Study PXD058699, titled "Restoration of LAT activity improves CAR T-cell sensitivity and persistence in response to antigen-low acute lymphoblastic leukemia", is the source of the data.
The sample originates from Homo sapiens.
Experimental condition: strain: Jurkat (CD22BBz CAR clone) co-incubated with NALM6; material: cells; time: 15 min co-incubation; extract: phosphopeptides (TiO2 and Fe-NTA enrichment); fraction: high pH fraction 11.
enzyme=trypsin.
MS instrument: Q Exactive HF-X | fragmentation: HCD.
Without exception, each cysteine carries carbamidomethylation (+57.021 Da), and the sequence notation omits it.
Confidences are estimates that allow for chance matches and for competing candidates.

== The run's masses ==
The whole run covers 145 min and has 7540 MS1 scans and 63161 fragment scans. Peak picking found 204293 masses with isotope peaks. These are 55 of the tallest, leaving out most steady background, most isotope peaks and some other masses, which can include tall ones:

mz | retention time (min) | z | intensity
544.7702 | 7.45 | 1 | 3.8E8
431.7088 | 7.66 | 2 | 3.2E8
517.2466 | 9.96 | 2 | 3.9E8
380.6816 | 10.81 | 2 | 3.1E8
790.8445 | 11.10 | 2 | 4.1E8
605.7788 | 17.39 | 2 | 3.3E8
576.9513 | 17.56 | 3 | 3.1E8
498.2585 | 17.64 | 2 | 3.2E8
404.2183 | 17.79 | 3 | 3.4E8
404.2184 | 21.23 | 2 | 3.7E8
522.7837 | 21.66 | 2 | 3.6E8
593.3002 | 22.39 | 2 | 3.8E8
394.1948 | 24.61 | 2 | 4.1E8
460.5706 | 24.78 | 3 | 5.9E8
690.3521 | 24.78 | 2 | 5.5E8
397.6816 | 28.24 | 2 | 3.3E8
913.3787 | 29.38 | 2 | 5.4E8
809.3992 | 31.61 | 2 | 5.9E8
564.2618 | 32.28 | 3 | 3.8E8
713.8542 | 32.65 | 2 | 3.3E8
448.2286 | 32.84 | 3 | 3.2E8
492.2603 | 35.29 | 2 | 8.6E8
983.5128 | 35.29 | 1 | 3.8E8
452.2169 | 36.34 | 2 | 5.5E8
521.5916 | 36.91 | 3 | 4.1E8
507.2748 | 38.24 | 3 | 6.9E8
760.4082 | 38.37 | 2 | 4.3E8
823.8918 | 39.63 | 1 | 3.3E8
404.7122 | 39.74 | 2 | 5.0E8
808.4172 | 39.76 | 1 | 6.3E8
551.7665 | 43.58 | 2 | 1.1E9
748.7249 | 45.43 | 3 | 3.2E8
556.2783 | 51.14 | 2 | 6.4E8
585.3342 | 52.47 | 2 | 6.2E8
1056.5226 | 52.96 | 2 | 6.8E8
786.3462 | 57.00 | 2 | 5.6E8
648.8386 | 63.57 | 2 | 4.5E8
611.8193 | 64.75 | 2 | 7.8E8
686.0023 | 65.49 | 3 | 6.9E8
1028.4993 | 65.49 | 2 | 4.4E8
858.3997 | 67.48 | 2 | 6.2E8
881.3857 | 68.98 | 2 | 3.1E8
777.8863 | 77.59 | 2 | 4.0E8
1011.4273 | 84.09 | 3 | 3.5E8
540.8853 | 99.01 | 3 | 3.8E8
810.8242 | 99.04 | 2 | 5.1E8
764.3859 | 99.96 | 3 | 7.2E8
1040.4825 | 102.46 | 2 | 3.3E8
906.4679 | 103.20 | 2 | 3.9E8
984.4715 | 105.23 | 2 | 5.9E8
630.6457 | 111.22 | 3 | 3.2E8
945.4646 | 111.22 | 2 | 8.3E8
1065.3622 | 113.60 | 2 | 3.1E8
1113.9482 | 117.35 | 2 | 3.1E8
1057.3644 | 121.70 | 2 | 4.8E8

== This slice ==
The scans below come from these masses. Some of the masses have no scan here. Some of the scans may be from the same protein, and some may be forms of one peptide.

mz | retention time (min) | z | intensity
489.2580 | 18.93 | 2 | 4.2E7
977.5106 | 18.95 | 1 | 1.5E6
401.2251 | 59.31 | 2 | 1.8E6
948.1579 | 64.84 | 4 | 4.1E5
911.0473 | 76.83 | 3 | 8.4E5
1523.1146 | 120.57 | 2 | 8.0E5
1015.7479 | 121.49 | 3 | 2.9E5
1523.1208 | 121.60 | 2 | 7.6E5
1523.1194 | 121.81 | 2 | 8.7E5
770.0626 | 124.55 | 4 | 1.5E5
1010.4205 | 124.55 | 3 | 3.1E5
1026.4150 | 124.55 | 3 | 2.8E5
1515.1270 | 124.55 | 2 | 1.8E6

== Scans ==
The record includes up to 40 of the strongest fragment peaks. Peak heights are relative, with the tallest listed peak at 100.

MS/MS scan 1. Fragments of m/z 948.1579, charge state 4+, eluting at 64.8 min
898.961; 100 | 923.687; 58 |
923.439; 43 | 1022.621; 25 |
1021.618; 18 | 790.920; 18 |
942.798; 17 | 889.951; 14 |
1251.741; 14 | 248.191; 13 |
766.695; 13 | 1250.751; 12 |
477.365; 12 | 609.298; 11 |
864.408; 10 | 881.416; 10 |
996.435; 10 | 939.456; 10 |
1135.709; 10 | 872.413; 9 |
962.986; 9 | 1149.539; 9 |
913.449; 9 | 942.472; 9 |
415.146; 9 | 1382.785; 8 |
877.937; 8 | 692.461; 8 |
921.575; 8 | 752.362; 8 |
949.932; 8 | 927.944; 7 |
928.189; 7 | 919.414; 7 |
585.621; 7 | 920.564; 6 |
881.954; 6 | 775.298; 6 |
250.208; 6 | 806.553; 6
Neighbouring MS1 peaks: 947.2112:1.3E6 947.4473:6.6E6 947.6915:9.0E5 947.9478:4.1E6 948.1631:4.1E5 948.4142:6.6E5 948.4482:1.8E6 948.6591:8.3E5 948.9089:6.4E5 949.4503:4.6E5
Top candidate: no peptide assigned

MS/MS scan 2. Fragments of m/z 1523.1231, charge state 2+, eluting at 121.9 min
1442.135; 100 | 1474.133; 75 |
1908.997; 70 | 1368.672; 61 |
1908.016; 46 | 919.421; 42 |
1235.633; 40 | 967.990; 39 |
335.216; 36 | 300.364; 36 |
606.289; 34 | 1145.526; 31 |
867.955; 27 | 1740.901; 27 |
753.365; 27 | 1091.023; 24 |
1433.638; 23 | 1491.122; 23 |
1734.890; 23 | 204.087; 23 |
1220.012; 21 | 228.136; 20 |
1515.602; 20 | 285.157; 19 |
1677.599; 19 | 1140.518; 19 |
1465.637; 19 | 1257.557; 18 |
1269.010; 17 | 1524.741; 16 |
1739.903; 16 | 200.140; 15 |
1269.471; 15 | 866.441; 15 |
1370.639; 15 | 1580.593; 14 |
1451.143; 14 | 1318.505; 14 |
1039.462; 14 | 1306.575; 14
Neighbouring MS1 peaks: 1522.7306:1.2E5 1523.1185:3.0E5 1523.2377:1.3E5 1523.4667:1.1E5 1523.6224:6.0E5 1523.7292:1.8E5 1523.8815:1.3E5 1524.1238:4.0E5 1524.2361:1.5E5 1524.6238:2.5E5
Top candidate: (+42.01)-M(+15.99)EDSMDMDMS(+79.97)PLRPQNYLFGCELK [low, 55%] / (+42.01)-MEDSM(+15.99)DMDMS(+79.97)PLRPQNYLFGCELK [very low, 30%]
The doubt is over which residue is modified.
Ions assigned (first sequence):
1442.135; 100 <n/a> | 1474.133; 75 <parent-H3PO4++> |
1908.997; 70 <n/a> | 1368.672; 61 <y(11)> |
1908.016; 46 <n/a> | 919.421; 42 <n/a> |
1235.633; 40 <n/a> | 967.990; 39 <y(16)-H3PO4++> |
335.216; 36 <n/a> | 300.364; 36 <n/a> |
606.289; 34 <y(5)> | 1145.526; 31 <n/a> |
867.955; 27 <y(14)++> | 1740.901; 27 <n/a> |
753.365; 27 <y(6)> | 1091.023; 24 <y(18)-H3PO4++> |
1433.638; 23 <n/a> | 1491.122; 23 <parent-CH4SO++> |
1734.890; 23 <y(14)> | 204.087; 23 <n/a> |
1220.012; 21 <n/a> | 228.136; 20 <n/a> |
1515.602; 20 <n/a> | 285.157; 19 <n/a> |
1677.599; 19 <b(13)> | 1140.518; 19 <n/a> |
1465.637; 19 <n/a> | 1257.557; 18 <y(21)-H3PO4++> |
1269.010; 17 <n/a> | 1524.741; 16 <y(12)> |
1739.903; 16 <n/a> | 200.140; 15 <n/a> |
1269.471; 15 <n/a> | 866.441; 15 <y(7)> |
1370.639; 15 <n/a> | 1580.593; 14 <n/a> |
1451.143; 14 <n/a> | 1318.505; 14 <n/a> |
1039.462; 14 <n/a> | 1306.575; 14 <y(21)++>

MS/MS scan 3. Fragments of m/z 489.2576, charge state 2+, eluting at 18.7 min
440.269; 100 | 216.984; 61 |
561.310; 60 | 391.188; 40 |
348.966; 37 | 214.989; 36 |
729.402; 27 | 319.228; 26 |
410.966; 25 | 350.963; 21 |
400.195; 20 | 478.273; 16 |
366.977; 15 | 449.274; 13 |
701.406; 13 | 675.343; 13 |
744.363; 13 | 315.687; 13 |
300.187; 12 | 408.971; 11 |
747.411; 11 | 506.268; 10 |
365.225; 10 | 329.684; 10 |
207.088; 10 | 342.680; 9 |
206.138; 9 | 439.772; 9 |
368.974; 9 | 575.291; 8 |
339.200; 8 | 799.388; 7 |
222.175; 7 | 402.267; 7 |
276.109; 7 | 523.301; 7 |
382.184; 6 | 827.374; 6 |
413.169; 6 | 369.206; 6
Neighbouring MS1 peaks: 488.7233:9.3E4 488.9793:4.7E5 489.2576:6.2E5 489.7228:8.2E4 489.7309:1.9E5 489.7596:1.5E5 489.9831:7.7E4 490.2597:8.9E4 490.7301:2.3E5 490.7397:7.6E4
Top candidate: SIR(+6.02)DT(+79.97)PAK(+4.03) [high, 98%]
Ions assigned:
440.269; 100 <parent-H3PO4++> | 216.984; 61 <n/a> |
561.310; 60 <b(5)-H3PO4> | 391.188; 40 <n/a> |
348.966; 37 <n/a> | 214.989; 36 <n/a> |
729.402; 27 <b(7)-H3PO4> | 319.228; 26 <y(3)> |
410.966; 25 <n/a> | 350.963; 21 <n/a> |
400.195; 20 <n/a> | 478.273; 16 <b(4)> |
366.977; 15 <n/a> | 449.274; 13 <n/a> |
701.406; 13 <n/a> | 675.343; 13 <n/a> |
744.363; 13 <n/a> | 315.687; 13 <n/a> |
300.187; 12 <n/a> | 408.971; 11 <n/a> |
747.411; 11 <n/a> | 506.268; 10 <n/a> |
365.225; 10 <n/a> | 329.684; 10 <b(6)-H3PO4++> |
207.088; 10 <n/a> | 342.680; 9 <n/a> |
206.138; 9 <n/a> | 439.772; 9 <n/a> |
368.974; 9 <n/a> | 575.291; 8 <n/a> |
339.200; 8 <n/a> | 799.388; 7 <n/a> |
222.175; 7 <y(2)> | 402.267; 7 <y(4)-H3PO4> |
276.109; 7 <n/a> | 523.301; 7 <n/a> |
382.184; 6 <n/a> | 827.374; 6 <b(7)> |
413.169; 6 <n/a> | 369.206; 6 <n/a>

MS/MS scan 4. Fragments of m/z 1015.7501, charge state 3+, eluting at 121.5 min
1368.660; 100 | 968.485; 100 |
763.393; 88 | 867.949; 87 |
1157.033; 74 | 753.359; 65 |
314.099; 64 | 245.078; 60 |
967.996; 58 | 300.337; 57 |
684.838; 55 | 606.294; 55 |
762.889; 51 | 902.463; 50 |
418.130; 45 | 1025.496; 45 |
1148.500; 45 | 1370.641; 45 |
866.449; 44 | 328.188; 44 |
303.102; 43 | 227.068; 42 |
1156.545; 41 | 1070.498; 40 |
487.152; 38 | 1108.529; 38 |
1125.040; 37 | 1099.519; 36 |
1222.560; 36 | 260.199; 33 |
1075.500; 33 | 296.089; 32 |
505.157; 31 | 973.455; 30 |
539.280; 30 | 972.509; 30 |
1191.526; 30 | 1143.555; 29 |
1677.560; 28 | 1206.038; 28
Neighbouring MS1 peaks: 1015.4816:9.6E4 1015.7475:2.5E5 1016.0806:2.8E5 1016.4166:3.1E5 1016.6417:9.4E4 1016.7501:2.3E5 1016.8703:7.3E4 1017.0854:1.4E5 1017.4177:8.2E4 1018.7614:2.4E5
Top candidate: (+42.01)-MEDSMDM(+15.99)DMS(+79.97)PLRPQNYLFGCELK [fairly high, 85%] / (+42.01)-MEDSM(+15.99)DMDMS(+79.97)PLRPQNYLFGCELK [very low, 10%]
The doubt is over which residue is modified.
Ions assigned (first sequence):
1368.660; 100 <y(11)> | 968.485; 100 <n/a> |
763.393; 88 <y(12)++ isotope> | 867.949; 87 <y(14)++> |
1157.033; 74 <n/a> | 753.359; 65 <y(6)> |
314.099; 64 <n/a> | 245.078; 60 <int(ED)> |
967.996; 58 <y(16)-H3PO4++> | 300.337; 57 <n/a> |
684.838; 55 <y(11)++> | 606.294; 55 <y(5)> |
762.889; 51 <y(12)++> | 902.463; 50 <y(15)-H3PO4++> |
418.130; 45 <b(3)> | 1025.496; 45 <y(17)-H3PO4++> |
1148.500; 45 <n/a> | 1370.641; 45 <n/a> |
866.449; 44 <y(7)> | 328.188; 44 <n/a> |
303.102; 43 <b(2)> | 227.068; 42 <int(ED-H2O)> |
1156.545; 41 <y(19)-H3PO4++> | 1070.498; 40 <n/a> |
487.152; 38 <b(4)-H2O> | 1108.529; 38 <n/a> |
1125.040; 37 <n/a> | 1099.519; 36 <n/a> |
1222.560; 36 <n/a> | 260.199; 33 <y(2)> |
1075.500; 33 <n/a> | 296.089; 32 <n/a> |
505.157; 31 <b(4)> | 973.455; 30 <n/a> |
539.280; 30 <n/a> | 972.509; 30 <n/a> |
1191.526; 30 <n/a> | 1143.555; 29 <y(9)> |
1677.560; 28 <b(13)> | 1206.038; 28 <n/a>

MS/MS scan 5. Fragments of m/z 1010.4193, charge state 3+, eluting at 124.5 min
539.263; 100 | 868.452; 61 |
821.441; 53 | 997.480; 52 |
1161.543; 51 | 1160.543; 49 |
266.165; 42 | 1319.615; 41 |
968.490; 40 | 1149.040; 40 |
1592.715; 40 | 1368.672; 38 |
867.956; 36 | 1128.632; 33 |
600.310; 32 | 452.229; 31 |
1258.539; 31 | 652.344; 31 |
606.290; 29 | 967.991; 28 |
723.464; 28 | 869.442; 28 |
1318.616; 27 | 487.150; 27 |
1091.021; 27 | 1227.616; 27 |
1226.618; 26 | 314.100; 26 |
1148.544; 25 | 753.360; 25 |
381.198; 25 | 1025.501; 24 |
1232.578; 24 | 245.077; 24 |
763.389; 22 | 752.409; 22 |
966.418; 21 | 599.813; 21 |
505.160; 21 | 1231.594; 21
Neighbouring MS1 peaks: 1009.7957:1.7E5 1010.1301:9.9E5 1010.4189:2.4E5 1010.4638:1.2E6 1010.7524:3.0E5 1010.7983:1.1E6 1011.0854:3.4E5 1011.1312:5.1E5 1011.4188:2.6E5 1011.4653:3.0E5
Compared with scan 4, the neutral mass is about 15.99 Da lighter. The peaks in common include that scan's b(4), y(5), y(6), y(11) and y(14)++.
Top candidate: (+42.01)-MEDSMDMDMS(+79.97)PLRPQNYLFGCELK [fairly high, 90%]
Ions assigned:
539.263; 100 <n/a> | 868.452; 61 <y(14)++ isotope> |
821.441; 53 <n/a> | 997.480; 52 <n/a> |
1161.543; 51 <n/a> | 1160.543; 49 <n/a> |
266.165; 42 <n/a> | 1319.615; 41 <n/a> |
968.490; 40 <y(16)-H3PO4++ isotope> | 1149.040; 40 <y(19)-H3PO4++ isotope> |
1592.715; 40 <n/a> | 1368.672; 38 <y(11)> |
867.956; 36 <y(14)++> | 1128.632; 33 <n/a> |
600.310; 32 <n/a> | 452.229; 31 <n/a> |
1258.539; 31 <n/a> | 652.344; 31 <n/a> |
606.290; 29 <y(5)> | 967.991; 28 <y(16)-H3PO4++> |
723.464; 28 <n/a> | 869.442; 28 <n/a> |
1318.616; 27 <n/a> | 487.150; 27 <b(4)-H2O> |
1091.021; 27 <y(18)-H3PO4++> | 1227.616; 27 <n/a> |
1226.618; 26 <n/a> | 314.100; 26 <n/a> |
1148.544; 25 <y(19)-H3PO4++> | 753.360; 25 <y(6)> |
381.198; 25 <n/a> | 1025.501; 24 <y(17)-H3PO4++> |
1232.578; 24 <n/a> | 245.077; 24 <n/a> |
763.389; 22 <n/a> | 752.409; 22 <n/a> |
966.418; 21 <n/a> | 599.813; 21 <n/a> |
505.160; 21 <b(4)> | 1231.594; 21 <n/a>

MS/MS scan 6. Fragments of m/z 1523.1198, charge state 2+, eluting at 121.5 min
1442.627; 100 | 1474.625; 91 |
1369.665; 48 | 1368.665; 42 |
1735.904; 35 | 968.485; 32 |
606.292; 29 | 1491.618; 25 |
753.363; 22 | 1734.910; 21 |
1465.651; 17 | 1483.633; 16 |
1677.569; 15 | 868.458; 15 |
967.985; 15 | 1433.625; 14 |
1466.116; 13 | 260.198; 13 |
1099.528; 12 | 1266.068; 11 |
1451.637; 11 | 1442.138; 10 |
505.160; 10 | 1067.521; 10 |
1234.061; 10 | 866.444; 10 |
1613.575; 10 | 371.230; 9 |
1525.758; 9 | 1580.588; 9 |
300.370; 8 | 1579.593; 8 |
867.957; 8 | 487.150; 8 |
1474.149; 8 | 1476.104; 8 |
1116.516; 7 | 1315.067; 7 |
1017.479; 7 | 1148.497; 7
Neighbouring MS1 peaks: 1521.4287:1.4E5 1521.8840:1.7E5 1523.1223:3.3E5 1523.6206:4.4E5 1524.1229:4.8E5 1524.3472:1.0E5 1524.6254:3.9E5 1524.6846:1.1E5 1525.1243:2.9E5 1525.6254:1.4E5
Same neutral mass as scan 4, in a different charge state and at about the same time. Shared peaks include scan 4's b(4), b(13), y(2), y(5), y(6), y(7), y(11) and y(14)++.
Top candidate: (+42.01)-MEDSMDM(+15.99)DMS(+79.97)PLRPQNYLFGCELK [medium, 65%] / (+42.01)-MEDSM(+15.99)DMDMS(+79.97)PLRPQNYLFGCELK [very low, 20%]
The doubt is over which residue is modified.
Ions assigned (first sequence):
1442.627; 100 <n/a> | 1474.625; 91 <n/a> |
1369.665; 48 <y(11) isotope> | 1368.665; 42 <y(11)> |
1735.904; 35 <y(14) isotope> | 968.485; 32 <y(16)-H3PO4++ isotope> |
606.292; 29 <y(5)> | 1491.618; 25 <n/a> |
753.363; 22 <y(6)> | 1734.910; 21 <y(14)> |
1465.651; 17 <n/a> | 1483.633; 16 <n/a> |
1677.569; 15 <b(13)> | 868.458; 15 <y(14)++ isotope> |
967.985; 15 <y(16)-H3PO4++> | 1433.625; 14 <n/a> |
1466.116; 13 <n/a> | 260.198; 13 <y(2)> |
1099.528; 12 <n/a> | 1266.068; 11 <n/a> |
1451.637; 11 <n/a> | 1442.138; 10 <n/a> |
505.160; 10 <b(4)> | 1067.521; 10 <n/a> |
1234.061; 10 <n/a> | 866.444; 10 <y(7)> |
1613.575; 10 <b(13)-CH4SO> | 371.230; 9 <y(3)-H2O> |
1525.758; 9 <n/a> | 1580.588; 9 <b(13)-H3PO4 isotope> |
300.370; 8 <n/a> | 1579.593; 8 <b(13)-H3PO4> |
867.957; 8 <y(14)++> | 487.150; 8 <b(4)-H2O> |
1474.149; 8 <n/a> | 1476.104; 8 <n/a> |
1116.516; 7 <n/a> | 1315.067; 7 <n/a> |
1017.479; 7 <n/a> | 1148.497; 7 <n/a>

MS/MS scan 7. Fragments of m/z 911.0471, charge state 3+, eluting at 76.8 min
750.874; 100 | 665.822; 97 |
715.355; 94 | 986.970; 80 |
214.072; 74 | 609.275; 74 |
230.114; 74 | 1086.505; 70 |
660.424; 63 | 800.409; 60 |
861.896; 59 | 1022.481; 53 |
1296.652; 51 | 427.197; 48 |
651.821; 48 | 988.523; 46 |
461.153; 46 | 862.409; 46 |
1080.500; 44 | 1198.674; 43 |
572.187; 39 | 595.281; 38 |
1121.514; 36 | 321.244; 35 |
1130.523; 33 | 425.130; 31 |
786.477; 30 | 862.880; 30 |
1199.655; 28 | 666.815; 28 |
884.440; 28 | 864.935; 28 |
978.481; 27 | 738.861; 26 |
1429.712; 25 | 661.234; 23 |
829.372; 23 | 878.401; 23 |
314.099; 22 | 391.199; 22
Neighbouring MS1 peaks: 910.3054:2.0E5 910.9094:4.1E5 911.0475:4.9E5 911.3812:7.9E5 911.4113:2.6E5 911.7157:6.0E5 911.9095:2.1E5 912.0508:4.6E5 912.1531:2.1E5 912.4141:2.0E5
Top candidate: CGSGPVHISGQHLVAVEEDAES(+79.97)EDE [fairly high, 90%]
Ions assigned:
750.874; 100 <b(15)++> | 665.822; 97 <b(13)++> |
715.355; 94 <b(14)++> | 986.970; 80 <b(19)++> |
214.072; 74 <n/a> | 609.275; 74 <b(12)++> |
230.114; 74 <n/a> | 1086.505; 70 <n/a> |
660.424; 63 <n/a> | 800.409; 60 <b(16)++> |
861.896; 59 <n/a> | 1022.481; 53 <b(20)++> |
1296.652; 51 <n/a> | 427.197; 48 <n/a> |
651.821; 48 <n/a> | 988.523; 46 <n/a> |
461.153; 46 <y(4)-H3PO4> | 862.409; 46 <n/a> |
1080.500; 44 <b(11)> | 1198.674; 43 <n/a> |
572.187; 39 <n/a> | 595.281; 38 <n/a> |
1121.514; 36 <b(22)-H3PO4++> | 321.244; 35 <n/a> |
1130.523; 33 <n/a> | 425.130; 31 <n/a> |
786.477; 30 <n/a> | 862.880; 30 <n/a> |
1199.655; 28 <n/a> | 666.815; 28 <n/a> |
884.440; 28 <n/a> | 864.935; 28 <b(17)++> |
978.481; 27 <n/a> | 738.861; 26 <n/a> |
1429.712; 25 <b(14)> | 661.234; 23 <y(6)-H3PO4> |
829.372; 23 <n/a> | 878.401; 23 <parent-H3PO4+++> |
314.099; 22 <n/a> | 391.199; 22 <n/a>

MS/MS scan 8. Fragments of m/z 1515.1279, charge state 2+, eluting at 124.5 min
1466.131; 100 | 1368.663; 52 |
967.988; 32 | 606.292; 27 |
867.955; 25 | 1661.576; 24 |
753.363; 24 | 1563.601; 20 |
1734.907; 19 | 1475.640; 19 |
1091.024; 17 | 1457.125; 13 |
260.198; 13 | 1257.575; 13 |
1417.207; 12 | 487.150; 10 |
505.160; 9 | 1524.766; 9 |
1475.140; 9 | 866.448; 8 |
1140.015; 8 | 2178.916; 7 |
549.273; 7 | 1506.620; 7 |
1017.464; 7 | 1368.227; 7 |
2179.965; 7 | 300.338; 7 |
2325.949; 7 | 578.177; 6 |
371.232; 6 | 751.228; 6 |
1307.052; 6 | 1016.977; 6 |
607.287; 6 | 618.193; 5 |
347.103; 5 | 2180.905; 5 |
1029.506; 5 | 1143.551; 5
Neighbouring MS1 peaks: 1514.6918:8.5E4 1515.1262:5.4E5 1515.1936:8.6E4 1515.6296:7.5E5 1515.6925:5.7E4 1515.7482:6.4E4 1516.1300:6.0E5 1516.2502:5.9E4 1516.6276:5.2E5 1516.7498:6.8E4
Same neutral mass as scan 5, in a different charge state and at about the same time. Recurring here: that scan's b(4), y(5), y(6), y(11) and y(14)++.
Top candidate: (+42.01)-MEDSMDMDMS(+79.97)PLRPQNYLFGCELK [high, 99%]
Ions assigned:
1466.131; 100 <parent-H3PO4++> | 1368.663; 52 <y(11)> |
967.988; 32 <y(16)-H3PO4++> | 606.292; 27 <y(5)> |
867.955; 25 <y(14)++> | 1661.576; 24 <b(13)> |
753.363; 24 <y(6)> | 1563.601; 20 <b(13)-H3PO4> |
1734.907; 19 <y(14)> | 1475.640; 19 <n/a> |
1091.024; 17 <y(18)-H3PO4++> | 1457.125; 13 <n/a> |
260.198; 13 <y(2)> | 1257.575; 13 <y(21)-H3PO4++> |
1417.207; 12 <n/a> | 487.150; 10 <b(4)-H2O> |
505.160; 9 <b(4)> | 1524.766; 9 <y(12)> |
1475.140; 9 <n/a> | 866.448; 8 <y(7)> |
1140.015; 8 <y(18)++> | 2178.916; 7 <b(18)-H3PO4> |
549.273; 7 <y(4)> | 1506.620; 7 <parent-NH3++> |
1017.464; 7 <n/a> | 1368.227; 7 <n/a> |
2179.965; 7 <n/a> | 300.338; 7 <n/a> |
2325.949; 7 <b(19)-H3PO4> | 578.177; 6 <n/a> |
371.232; 6 <y(3)-H2O> | 751.228; 6 <b(6)> |
1307.052; 6 <n/a> | 1016.977; 6 <y(16)++> |
607.287; 6 <n/a> | 618.193; 5 <b(5)-H2O> |
347.103; 5 <int(GCE)> | 2180.905; 5 <n/a> |
1029.506; 5 <y(8)> | 1143.551; 5 <y(9)>

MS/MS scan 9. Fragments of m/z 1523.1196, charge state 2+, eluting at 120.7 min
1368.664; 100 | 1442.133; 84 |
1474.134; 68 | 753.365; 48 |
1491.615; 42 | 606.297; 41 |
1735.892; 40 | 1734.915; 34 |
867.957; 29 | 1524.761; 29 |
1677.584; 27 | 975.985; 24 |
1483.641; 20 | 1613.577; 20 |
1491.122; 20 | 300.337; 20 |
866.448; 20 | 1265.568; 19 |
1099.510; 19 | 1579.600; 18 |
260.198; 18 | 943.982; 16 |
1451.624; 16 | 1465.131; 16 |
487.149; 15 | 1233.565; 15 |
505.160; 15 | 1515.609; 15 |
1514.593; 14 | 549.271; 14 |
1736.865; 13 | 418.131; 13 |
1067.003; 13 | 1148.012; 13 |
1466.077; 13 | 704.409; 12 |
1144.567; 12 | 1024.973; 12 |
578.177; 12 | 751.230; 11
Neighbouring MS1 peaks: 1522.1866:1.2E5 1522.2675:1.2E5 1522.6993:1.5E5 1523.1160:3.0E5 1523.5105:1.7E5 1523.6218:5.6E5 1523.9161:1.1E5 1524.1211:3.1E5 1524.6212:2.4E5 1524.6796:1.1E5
The same neutral mass as scan 4, at another charge. A modification may sit on another residue here, which would move the fragments between the two sites. The peaks in common include that scan's b(4), b(13), y(2), y(5), y(6), y(7), y(11) and y(14)++.
Top candidate: (+42.01)-MEDSMDMDM(+15.99)S(+79.97)PLRPQNYLFGCELK [high, 98%]
Ions assigned:
1368.664; 100 <y(11)> | 1442.133; 84 <n/a> |
1474.134; 68 <parent-H3PO4++> | 753.365; 48 <y(6)> |
1491.615; 42 <parent-CH4SO++ isotope> | 606.297; 41 <y(5)> |
1735.892; 40 <n/a> | 1734.915; 34 <y(14)> |
867.957; 29 <y(14)++> | 1524.761; 29 <y(12)> |
1677.584; 27 <b(13)> | 975.985; 24 <y(16)-H3PO4++> |
1483.641; 20 <n/a> | 1613.577; 20 <b(13)-CH4SO> |
1491.122; 20 <parent-CH4SO++> | 300.337; 20 <n/a> |
866.448; 20 <y(7)> | 1265.568; 19 <y(21)-H3PO4++> |
1099.510; 19 <n/a> | 1579.600; 18 <b(13)-H3PO4> |
260.198; 18 <y(2)> | 943.982; 16 <n/a> |
1451.624; 16 <n/a> | 1465.131; 16 <n/a> |
487.149; 15 <b(4)-H2O> | 1233.565; 15 <n/a> |
505.160; 15 <b(4)> | 1515.609; 15 <n/a> |
1514.593; 14 <parent-NH3++> | 549.271; 14 <y(4)> |
1736.865; 13 <n/a> | 418.131; 13 <b(3)> |
1067.003; 13 <n/a> | 1148.012; 13 <y(18)++> |
1466.077; 13 <n/a> | 704.409; 12 <n/a> |
1144.567; 12 <n/a> | 1024.973; 12 <y(16)++> |
578.177; 12 <n/a> | 751.230; 11 <b(6)>

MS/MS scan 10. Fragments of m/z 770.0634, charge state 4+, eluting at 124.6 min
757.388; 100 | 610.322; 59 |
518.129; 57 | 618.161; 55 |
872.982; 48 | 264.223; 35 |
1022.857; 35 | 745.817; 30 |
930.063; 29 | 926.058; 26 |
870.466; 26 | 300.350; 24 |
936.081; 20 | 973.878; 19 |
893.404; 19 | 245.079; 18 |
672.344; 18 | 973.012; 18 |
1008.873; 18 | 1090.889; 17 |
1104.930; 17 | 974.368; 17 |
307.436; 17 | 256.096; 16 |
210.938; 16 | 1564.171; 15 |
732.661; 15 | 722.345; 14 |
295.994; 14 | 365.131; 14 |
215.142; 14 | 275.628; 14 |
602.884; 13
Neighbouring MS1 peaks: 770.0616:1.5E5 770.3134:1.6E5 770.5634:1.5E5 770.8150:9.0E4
Top candidate: MEDS(+79.97)MDMDMS(+79.97)PLR(+6.02)PQNYLFGCELK(+4.03) [fairly high, 90%]
Ions assigned:
757.388; 100 <y(6)> | 610.322; 59 <y(5)> |
518.129; 57 <n/a> | 618.161; 55 <n/a> |
872.982; 48 <y(14)++> | 264.223; 35 <y(2)> |
1022.857; 35 <b(16)++> | 745.817; 30 <n/a> |
930.063; 29 <n/a> | 926.058; 26 <n/a> |
870.466; 26 <y(7)> | 300.350; 24 <n/a> |
936.081; 20 <n/a> | 973.878; 19 <b(16)-H3PO4++> |
893.404; 19 <n/a> | 245.079; 18 <n/a> |
672.344; 18 <n/a> | 973.012; 18 <y(16)-H3PO4++> |
1008.873; 18 <n/a> | 1090.889; 17 <n/a> |
1104.930; 17 <n/a> | 974.368; 17 <n/a> |
307.436; 17 <n/a> | 256.096; 16 <n/a> |
210.938; 16 <n/a> | 1564.171; 15 <n/a> |
732.661; 15 <n/a> | 722.345; 14 <n/a> |
295.994; 14 <n/a> | 365.131; 14 <int(FGC)> |
215.142; 14 <n/a> | 275.628; 14 <n/a> |
602.884; 13 <n/a>

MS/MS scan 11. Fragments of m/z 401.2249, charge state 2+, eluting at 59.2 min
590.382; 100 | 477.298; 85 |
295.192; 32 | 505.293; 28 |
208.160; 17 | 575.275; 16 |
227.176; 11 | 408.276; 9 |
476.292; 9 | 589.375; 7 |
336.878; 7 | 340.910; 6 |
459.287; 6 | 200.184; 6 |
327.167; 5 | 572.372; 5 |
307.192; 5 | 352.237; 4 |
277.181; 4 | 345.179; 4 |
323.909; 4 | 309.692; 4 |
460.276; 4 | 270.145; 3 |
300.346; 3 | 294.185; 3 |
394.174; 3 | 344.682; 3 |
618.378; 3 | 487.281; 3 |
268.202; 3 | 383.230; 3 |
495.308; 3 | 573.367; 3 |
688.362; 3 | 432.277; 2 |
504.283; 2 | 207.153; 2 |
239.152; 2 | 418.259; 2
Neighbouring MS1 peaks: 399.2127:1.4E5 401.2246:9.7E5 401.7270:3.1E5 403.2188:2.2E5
Top candidate: LLS(+79.97)ISGK(+4.03) [medium, 70%] / LLS(+79.97)LSGK(+4.03) [very low, 20%]
Leucine and isoleucine cannot be told apart here.
Ions assigned (first sequence):
590.382; 100 <y(6)-H3PO4> | 477.298; 85 <y(5)-H3PO4> |
295.192; 32 <y(3)> | 505.293; 28 <n/a> |
208.160; 17 <y(2)> | 575.275; 16 <y(5)> |
227.176; 11 <b(2)> | 408.276; 9 <y(4)> |
476.292; 9 <n/a> | 589.375; 7 <n/a> |
336.878; 7 <n/a> | 340.910; 6 <n/a> |
459.287; 6 <n/a> | 200.184; 6 <n/a> |
327.167; 5 <n/a> | 572.372; 5 <n/a> |
307.192; 5 <n/a> | 352.237; 4 <parent-H3PO4++> |
277.181; 4 <y(3)-H2O> | 345.179; 4 <n/a> |
323.909; 4 <n/a> | 309.692; 4 <n/a> |
460.276; 4 <n/a> | 270.145; 3 <n/a> |
300.346; 3 <n/a> | 294.185; 3 <n/a> |
394.174; 3 <b(3)> | 344.682; 3 <y(6)++> |
618.378; 3 <n/a> | 487.281; 3 <n/a> |
268.202; 3 <n/a> | 383.230; 3 <n/a> |
495.308; 3 <n/a> | 573.367; 3 <n/a> |
688.362; 3 <y(6)> | 432.277; 2 <n/a> |
504.283; 2 <n/a> | 207.153; 2 <n/a> |
239.152; 2 <y(5)-H3PO4++> | 418.259; 2 <n/a>

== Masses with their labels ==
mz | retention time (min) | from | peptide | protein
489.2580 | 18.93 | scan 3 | SIR(+6.02)DT(+79.97)PAK(+4.03) | NPM1
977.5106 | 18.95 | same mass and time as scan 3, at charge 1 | SIR(+6.02)DT(+79.97)PAK(+4.03) | NPM1
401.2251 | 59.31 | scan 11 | LLS(+79.97)ISGK(+4.03) (I or L uncertain) | NPM1 (or a close relative)
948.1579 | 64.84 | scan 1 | unlabelled | -
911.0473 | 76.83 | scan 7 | CGSGPVHISGQHLVAVEEDAES(+79.97)EDE | NPM1
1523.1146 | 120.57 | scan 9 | (+42.01)-MEDSMDMDM(+15.99)S(+79.97)PLRPQNYLFGCELK | NPM1
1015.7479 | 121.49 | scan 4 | (+42.01)-MEDSMDM(+15.99)DMS(+79.97)PLRPQNYLFGCELK (site uncertain) | NPM1
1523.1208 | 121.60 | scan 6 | (+42.01)-MEDSMDM(+15.99)DMS(+79.97)PLRPQNYLFGCELK (site uncertain) | NPM1
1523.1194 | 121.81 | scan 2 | (+42.01)-M(+15.99)EDSMDMDMS(+79.97)PLRPQNYLFGCELK (site uncertain) | NPM1
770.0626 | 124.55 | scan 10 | MEDS(+79.97)MDMDMS(+79.97)PLR(+6.02)PQNYLFGCELK(+4.03) | NPM1
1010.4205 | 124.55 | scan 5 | (+42.01)-MEDSMDMDMS(+79.97)PLRPQNYLFGCELK | NPM1
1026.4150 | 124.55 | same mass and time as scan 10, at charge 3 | MEDS(+79.97)MDMDMS(+79.97)PLR(+6.02)PQNYLFGCELK(+4.03) | NPM1
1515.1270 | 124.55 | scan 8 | (+42.01)-MEDSMDMDMS(+79.97)PLRPQNYLFGCELK | NPM1

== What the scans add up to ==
- Scans 2, 3, 4, 5, 6, 7, 8, 9, 10 and 11: 4 peptides of Nucleophosmin (NPM1, P06748). These scans cover residues 1-24, 104-128, 135-141 and 195-202 of its 294 residues. 1 of the peptides could also come from a close relative.